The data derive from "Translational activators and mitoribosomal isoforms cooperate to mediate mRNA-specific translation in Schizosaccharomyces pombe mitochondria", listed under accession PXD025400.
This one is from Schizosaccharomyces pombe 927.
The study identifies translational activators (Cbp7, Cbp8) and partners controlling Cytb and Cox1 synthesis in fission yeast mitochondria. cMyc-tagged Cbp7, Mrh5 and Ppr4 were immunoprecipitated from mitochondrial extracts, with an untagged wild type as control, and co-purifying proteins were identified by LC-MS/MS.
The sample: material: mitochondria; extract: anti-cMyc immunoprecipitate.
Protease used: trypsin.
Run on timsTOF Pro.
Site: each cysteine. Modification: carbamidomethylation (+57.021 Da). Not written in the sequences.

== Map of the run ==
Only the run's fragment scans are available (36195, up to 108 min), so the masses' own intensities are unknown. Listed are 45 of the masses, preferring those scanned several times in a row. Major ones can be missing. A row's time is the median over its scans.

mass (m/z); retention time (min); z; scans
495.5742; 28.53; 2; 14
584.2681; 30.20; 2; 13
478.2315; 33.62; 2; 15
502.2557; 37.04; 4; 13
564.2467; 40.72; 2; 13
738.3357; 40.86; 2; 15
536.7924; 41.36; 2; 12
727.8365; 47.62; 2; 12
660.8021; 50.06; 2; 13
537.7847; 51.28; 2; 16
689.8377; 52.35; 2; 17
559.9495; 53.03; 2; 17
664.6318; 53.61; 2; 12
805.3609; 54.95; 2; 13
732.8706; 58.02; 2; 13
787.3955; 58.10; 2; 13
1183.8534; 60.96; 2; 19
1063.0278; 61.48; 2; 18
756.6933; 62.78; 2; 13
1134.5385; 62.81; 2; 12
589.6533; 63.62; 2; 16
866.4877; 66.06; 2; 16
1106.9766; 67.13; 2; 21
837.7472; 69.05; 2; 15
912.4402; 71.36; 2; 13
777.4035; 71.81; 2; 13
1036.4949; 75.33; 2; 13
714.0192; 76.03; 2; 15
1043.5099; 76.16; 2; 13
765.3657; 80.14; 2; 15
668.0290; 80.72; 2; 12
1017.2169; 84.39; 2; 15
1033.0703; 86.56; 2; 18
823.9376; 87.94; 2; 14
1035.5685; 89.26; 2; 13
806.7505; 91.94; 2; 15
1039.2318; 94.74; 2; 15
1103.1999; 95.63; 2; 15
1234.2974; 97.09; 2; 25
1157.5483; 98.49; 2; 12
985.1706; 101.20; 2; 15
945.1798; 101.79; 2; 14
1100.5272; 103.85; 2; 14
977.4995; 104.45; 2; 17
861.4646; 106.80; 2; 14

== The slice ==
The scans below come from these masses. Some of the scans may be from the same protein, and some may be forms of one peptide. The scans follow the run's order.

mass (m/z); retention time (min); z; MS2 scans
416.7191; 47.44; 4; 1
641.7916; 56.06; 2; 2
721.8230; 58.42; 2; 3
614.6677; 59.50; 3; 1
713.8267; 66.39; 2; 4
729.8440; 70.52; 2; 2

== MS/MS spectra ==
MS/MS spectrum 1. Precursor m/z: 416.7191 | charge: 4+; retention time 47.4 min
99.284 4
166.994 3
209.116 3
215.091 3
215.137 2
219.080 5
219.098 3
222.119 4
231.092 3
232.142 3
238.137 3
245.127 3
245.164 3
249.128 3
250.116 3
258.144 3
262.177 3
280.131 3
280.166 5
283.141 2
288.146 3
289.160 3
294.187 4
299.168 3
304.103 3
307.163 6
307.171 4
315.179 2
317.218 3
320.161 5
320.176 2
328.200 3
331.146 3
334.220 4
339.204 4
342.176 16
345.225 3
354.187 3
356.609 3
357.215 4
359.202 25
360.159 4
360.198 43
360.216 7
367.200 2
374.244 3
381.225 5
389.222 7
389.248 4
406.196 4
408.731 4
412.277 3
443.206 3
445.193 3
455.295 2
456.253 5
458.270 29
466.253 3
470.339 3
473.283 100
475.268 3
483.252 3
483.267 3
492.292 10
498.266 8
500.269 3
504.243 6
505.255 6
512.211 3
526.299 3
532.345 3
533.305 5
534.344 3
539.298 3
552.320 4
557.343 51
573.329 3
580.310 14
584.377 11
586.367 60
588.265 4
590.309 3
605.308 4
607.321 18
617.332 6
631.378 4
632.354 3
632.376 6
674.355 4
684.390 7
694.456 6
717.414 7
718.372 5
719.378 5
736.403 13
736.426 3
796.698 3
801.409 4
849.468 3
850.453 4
Possible identities: not identified
Part of the spectrum fits: DMIIAGGR (2+), giving y2 at 232.14 | y3 at 289.16 | b3 at 360.16 | y4 at 360.20 | y5 at 473.28 | y6 at 586.37

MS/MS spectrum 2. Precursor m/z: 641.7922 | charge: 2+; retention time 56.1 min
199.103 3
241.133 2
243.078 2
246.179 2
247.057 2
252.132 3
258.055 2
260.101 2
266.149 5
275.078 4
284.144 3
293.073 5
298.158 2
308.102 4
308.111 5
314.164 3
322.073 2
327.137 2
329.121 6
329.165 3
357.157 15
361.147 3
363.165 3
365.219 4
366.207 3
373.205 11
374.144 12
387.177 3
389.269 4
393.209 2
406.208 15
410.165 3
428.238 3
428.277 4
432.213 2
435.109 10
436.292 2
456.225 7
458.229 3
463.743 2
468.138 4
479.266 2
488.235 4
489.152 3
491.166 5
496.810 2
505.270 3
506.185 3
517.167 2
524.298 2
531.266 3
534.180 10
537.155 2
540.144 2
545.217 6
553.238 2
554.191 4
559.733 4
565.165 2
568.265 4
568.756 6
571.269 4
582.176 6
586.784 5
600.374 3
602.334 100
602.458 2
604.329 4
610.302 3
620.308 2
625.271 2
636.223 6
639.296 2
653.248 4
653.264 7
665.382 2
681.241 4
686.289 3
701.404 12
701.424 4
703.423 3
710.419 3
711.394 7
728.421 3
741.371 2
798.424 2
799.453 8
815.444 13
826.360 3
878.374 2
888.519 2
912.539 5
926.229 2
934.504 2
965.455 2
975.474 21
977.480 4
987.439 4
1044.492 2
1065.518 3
Possible identities:
1) FCCNVPVCVK, probability 99%
Protein: Large ribosomal subunit protein uL16m (mrpl16, Q9Y822)
Explained peaks: y2 at 246.18 | b2 at 308.10 | int PVC at 357.16 | y3 at 406.21 | int CCN at 435.11 | int VPVC at 456.23 | b3 at 468.14 | y8 2+ at 488.24 | int CCNV at 534.18 | y9-NH3 2+ at 559.73 | y9 2+ at 568.27 | b4 at 582.18 | y5 at 602.33 | a5 at 653.25 | b5 at 681.24 | y6 at 701.40 | y7-NH3 at 798.42 | y7 at 815.44 | y8 at 975.47

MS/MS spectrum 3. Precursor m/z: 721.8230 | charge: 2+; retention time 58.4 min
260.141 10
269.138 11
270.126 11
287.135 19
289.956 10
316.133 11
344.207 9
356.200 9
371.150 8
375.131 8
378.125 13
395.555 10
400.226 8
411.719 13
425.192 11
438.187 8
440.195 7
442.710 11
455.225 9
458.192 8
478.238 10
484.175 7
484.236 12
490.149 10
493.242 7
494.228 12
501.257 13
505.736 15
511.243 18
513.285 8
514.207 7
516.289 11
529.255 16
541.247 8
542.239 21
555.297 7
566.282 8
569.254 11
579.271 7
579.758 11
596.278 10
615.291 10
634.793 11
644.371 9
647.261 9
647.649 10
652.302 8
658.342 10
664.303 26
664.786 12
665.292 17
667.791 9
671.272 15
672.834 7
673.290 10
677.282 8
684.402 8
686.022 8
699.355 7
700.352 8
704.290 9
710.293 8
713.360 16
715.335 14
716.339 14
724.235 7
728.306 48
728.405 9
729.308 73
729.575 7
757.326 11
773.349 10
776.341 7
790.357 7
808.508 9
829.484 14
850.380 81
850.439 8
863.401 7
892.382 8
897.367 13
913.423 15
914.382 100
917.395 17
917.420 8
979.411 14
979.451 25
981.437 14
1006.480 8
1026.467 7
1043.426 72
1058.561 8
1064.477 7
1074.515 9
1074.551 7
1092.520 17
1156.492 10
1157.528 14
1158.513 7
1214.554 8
Possible identities:
1) GTQLEWGEYGM[+15.9949]R, probability 99%
Protein: Large ribosomal subunit protein uL16m (mrpl16, Q9Y822)
Explained peaks: b3 at 287.14 | b4 at 400.23 | y4-CH4SO at 478.24 | b5-H2O at 511.24 | b5 at 529.26 | y4 at 542.24 | y6-CH4SO at 664.30 | y5 at 671.27 | y6-H2O at 710.29 | b6 at 715.34 | y6 at 728.31 | y7-CH4SO at 850.38 | y7-NH3 at 897.37 | y7 at 914.38 | y8 at 1043.43 | b9 at 1064.48 | y9 at 1156.49

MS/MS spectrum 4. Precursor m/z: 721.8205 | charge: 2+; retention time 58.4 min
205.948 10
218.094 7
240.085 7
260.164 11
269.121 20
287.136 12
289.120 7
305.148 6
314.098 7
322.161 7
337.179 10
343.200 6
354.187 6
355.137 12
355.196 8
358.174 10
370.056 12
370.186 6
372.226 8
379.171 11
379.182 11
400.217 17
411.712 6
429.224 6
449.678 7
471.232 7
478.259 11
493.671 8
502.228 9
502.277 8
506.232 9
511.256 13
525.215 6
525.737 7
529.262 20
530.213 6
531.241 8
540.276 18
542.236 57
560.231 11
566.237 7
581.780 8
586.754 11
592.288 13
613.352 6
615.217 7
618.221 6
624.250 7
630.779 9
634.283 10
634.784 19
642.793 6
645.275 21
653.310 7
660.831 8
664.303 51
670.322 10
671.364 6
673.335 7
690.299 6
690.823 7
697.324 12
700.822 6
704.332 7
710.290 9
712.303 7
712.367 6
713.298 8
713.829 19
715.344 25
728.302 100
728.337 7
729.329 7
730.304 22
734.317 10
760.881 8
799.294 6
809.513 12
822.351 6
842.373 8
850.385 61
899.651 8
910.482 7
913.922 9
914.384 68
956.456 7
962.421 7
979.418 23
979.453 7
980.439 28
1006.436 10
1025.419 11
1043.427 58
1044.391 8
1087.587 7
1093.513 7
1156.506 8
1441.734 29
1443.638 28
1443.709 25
The same precursor as scan 3 and at about the same time. Shared peaks include that scan's b4, b5, b6, y4, y6, y7, y8 and y9.
Possible identities:
1) GTQLEWGEYGM[+15.9949]R, probability 99%
Protein: Large ribosomal subunit protein uL16m (mrpl16, Q9Y822)
Explained peaks: b3-H2O at 269.12 | b3 at 287.14 | int TQL at 343.20 | a4 at 372.23 | y3 at 379.17 | b4 at 400.22 | b5-H2O at 511.26 | y4-NH3 at 525.22 | b5 at 529.26 | y4 at 542.24 | y10-NH3 2+ at 634.28 | y10 2+ at 642.79 | y6-CH4SO at 664.30 | b6-H2O at 697.32 | y6-H2O at 710.29 | parent-NH3 2+ at 713.30 | b6 at 715.34 | y6 at 728.30 | y7-CH4SO at 850.39 | y7 at 914.38 | y8-H2O at 1025.42 | y8 at 1043.43 | y9 at 1156.51

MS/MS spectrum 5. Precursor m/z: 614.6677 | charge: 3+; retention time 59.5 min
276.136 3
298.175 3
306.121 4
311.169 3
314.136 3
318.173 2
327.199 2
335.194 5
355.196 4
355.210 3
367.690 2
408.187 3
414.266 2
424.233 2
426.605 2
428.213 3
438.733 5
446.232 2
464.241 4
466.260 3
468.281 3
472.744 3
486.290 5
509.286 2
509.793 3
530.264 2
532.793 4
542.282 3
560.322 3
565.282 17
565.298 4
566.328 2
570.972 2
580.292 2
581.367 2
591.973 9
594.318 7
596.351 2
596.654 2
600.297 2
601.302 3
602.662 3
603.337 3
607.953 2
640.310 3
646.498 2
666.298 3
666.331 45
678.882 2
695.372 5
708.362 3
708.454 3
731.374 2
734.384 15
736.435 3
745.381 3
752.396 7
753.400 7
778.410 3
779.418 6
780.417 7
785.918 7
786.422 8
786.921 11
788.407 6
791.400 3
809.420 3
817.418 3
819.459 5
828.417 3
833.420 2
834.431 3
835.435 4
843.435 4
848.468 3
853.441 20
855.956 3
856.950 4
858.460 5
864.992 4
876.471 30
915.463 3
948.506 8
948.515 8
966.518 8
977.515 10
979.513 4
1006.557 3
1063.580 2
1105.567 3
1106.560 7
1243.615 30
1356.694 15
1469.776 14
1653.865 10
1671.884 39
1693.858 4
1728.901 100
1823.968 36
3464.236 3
Possible identities:
1) LGTTLIHETPITTETSK, probability 99%
Protein: Large ribosomal subunit protein uL16m (mrpl16, Q9Y822)
Explained peaks: y3 at 335.19 | b4-H2O at 355.20 | b8-H2O 2+ at 424.23 | y8 2+ at 438.73 | y4-H2O at 446.23 | y4 at 464.24 | b5-H2O at 468.28 | b5 at 486.29 | int PITTE at 542.28 | y5 at 565.28 | b6-H2O at 581.37 | y6 at 666.33 | b7 at 736.44 | y7 at 779.42 | y14 2+ at 785.92 | y14 2+ M+1 at 786.42 | y14 2+ M+2 at 786.92 | y16-H2O 2+ at 855.96 | y8-H2O at 858.46 | y8 at 876.47 | b9-H2O at 948.52 | b9 at 966.52 | y9 at 977.52 | b10 at 1063.58 | y10 at 1106.56 | y11 at 1243.62 | y12 at 1356.69 | y13 at 1469.78 | y15-H2O at 1653.87 | y15 at 1671.88 | y16 at 1728.90

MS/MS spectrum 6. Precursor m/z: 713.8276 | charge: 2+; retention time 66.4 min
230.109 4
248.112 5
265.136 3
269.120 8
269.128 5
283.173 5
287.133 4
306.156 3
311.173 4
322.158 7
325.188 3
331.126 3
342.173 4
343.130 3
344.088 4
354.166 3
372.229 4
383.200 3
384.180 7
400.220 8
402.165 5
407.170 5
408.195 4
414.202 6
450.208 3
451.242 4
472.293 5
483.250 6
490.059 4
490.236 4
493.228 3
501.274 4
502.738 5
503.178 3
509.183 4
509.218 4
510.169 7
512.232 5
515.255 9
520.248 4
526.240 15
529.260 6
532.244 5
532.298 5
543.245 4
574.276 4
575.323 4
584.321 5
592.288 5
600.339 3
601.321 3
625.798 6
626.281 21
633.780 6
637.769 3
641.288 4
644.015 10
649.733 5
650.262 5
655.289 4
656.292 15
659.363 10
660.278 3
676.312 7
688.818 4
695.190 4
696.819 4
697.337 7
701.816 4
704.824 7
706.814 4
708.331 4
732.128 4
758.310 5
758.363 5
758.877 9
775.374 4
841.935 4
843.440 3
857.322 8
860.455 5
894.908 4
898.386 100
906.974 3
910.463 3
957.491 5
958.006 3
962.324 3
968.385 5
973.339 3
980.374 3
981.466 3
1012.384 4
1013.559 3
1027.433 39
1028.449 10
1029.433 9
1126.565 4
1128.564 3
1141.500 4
Compared with scan 4, this peptide measures about 15.99 Da lighter. The peaks in common include scan 4's b3, b4 and b5. Moved by the same mass: scan 4's y4 to 526.24, y7 to 898.39, y8 to 1027.43.
Possible identities:
1) GTQLEWGEYGMR, probability 99%
Protein: Large ribosomal subunit protein uL16m (mrpl16, Q9Y822)
Explained peaks: b3-H2O at 269.13 | b3 at 287.13 | y2 at 306.16 | b4 at 400.22 | y4-NH3 at 509.22 | b5-NH3 at 512.23 | y4 at 526.24 | b5 at 529.26 | y10-NH3 2+ at 626.28 | y5 at 655.29 | y11-H2O 2+ at 676.31 | b6-H2O at 697.34 | parent-H2O 2+ at 704.82 | y7 at 898.39 | y8 at 1027.43

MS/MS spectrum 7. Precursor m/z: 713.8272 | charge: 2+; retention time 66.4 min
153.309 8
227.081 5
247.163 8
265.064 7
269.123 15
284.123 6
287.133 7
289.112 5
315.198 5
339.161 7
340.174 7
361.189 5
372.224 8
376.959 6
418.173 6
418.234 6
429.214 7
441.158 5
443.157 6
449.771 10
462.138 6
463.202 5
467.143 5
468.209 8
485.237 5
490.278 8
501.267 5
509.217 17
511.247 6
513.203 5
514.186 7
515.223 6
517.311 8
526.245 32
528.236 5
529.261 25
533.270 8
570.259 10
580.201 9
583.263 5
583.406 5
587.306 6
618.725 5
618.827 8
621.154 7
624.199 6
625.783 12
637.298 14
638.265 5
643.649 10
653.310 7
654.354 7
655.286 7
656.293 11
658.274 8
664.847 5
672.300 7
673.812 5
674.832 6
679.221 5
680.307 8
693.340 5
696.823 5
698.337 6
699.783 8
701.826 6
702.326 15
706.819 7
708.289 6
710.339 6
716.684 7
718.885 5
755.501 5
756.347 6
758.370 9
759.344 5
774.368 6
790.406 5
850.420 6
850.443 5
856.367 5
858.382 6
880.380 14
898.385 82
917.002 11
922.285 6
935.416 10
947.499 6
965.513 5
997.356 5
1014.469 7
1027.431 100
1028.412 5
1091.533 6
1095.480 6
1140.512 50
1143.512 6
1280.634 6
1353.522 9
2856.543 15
The same precursor as scan 6 and at about the same time. The peaks in common include that scan's b3, b5, y4, y5, y7 and y8.
Possible identities:
1) GTQLEWGEYGMR, probability 90%
Protein: Large ribosomal subunit protein uL16m (mrpl16, Q9Y822)
Explained peaks: b3-H2O at 269.12 | b3 at 287.13 | int LEW at 429.21 | a5 at 501.27 | y4-NH3 at 509.22 | b5-H2O at 511.25 | y4 at 526.25 | b5 at 529.26 | y10-H2O 2+ at 625.78 | y5-NH3 at 638.27 | y5 at 655.29 | y7-H2O at 880.38 | y7 at 898.39 | y8 at 1027.43 | y9 at 1140.51

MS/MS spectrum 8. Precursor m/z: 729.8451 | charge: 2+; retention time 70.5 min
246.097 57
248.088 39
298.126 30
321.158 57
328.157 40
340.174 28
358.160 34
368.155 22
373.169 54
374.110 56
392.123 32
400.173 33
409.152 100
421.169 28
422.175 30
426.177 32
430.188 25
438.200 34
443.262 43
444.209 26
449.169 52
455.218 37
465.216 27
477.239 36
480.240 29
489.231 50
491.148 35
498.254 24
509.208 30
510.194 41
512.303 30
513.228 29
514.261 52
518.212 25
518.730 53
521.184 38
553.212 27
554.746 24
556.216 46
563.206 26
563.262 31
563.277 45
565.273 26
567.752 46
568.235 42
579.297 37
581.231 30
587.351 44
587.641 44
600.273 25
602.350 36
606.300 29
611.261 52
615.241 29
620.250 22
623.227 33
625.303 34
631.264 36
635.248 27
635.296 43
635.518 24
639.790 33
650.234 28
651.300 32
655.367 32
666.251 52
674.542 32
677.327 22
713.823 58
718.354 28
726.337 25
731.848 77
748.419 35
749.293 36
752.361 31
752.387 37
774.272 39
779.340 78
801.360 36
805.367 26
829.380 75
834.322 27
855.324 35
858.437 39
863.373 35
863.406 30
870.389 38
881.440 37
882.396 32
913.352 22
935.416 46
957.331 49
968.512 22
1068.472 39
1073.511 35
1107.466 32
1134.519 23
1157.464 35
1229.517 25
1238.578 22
Possible identities:
1) MNYQEITSTTTAV, probability 90%
Protein: Large ribosomal subunit protein uL16m (mrpl16, Q9Y822)
Explained peaks: b3-NH3 at 392.12 | b3 at 409.15 | y6 at 579.30 | b5 at 666.25 | b6 at 779.34 | b7-NH3 at 863.37 | b9 at 1068.47

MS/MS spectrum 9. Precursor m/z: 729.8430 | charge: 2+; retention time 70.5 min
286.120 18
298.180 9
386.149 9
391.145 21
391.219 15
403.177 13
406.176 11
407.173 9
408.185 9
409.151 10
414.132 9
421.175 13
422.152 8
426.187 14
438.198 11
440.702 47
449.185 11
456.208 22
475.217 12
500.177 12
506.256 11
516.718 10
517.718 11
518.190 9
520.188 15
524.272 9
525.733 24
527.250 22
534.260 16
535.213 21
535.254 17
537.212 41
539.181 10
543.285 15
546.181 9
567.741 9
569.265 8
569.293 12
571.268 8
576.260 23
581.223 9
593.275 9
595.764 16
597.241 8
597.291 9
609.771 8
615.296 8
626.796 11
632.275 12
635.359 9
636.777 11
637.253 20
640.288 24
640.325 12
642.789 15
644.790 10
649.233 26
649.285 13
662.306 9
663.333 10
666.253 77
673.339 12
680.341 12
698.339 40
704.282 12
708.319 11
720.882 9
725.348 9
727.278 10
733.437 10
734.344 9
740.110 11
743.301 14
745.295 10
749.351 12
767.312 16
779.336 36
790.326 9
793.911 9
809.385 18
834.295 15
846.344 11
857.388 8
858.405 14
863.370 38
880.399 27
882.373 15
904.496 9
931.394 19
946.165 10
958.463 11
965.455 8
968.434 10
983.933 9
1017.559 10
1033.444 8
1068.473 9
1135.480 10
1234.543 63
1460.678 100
The same precursor as scan 8 and at about the same time. Recurring here: that scan's b3, b5, b6 and b9.
Possible identities:
1) MNYQEITSTTTAV, probability 99%
Protein: Large ribosomal subunit protein uL16m (mrpl16, Q9Y822)
Explained peaks: b3-H2O at 391.15 | y4 at 391.22 | b3 at 409.15 | b4-NH3 at 520.19 | int NYQE at 535.21 | b4 at 537.21 | b5-NH3 at 649.23 | b5 at 666.25 | y7 at 680.34 | b6 at 779.34 | b7-NH3 at 863.37 | b7 at 880.40 | b9 at 1068.47

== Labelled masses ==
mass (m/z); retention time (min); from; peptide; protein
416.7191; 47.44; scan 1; unlabelled; -
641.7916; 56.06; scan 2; FCCNVPVCVK; mrpl16
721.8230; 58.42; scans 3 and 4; GTQLEWGEYGM[+15.9949]R; mrpl16
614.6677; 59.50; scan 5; LGTTLIHETPITTETSK; mrpl16
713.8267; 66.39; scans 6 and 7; GTQLEWGEYGMR; mrpl16
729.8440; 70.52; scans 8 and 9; MNYQEITSTTTAV; mrpl16

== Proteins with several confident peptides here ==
- Scans 2, 3, 4, 5, 6, 7, 8 and 9: 4 peptides of Large ribosomal subunit protein uL16m (mrpl16, Q9Y822). These scans cover residues 65-76, 112-121 and 186-215 of its 215 residues.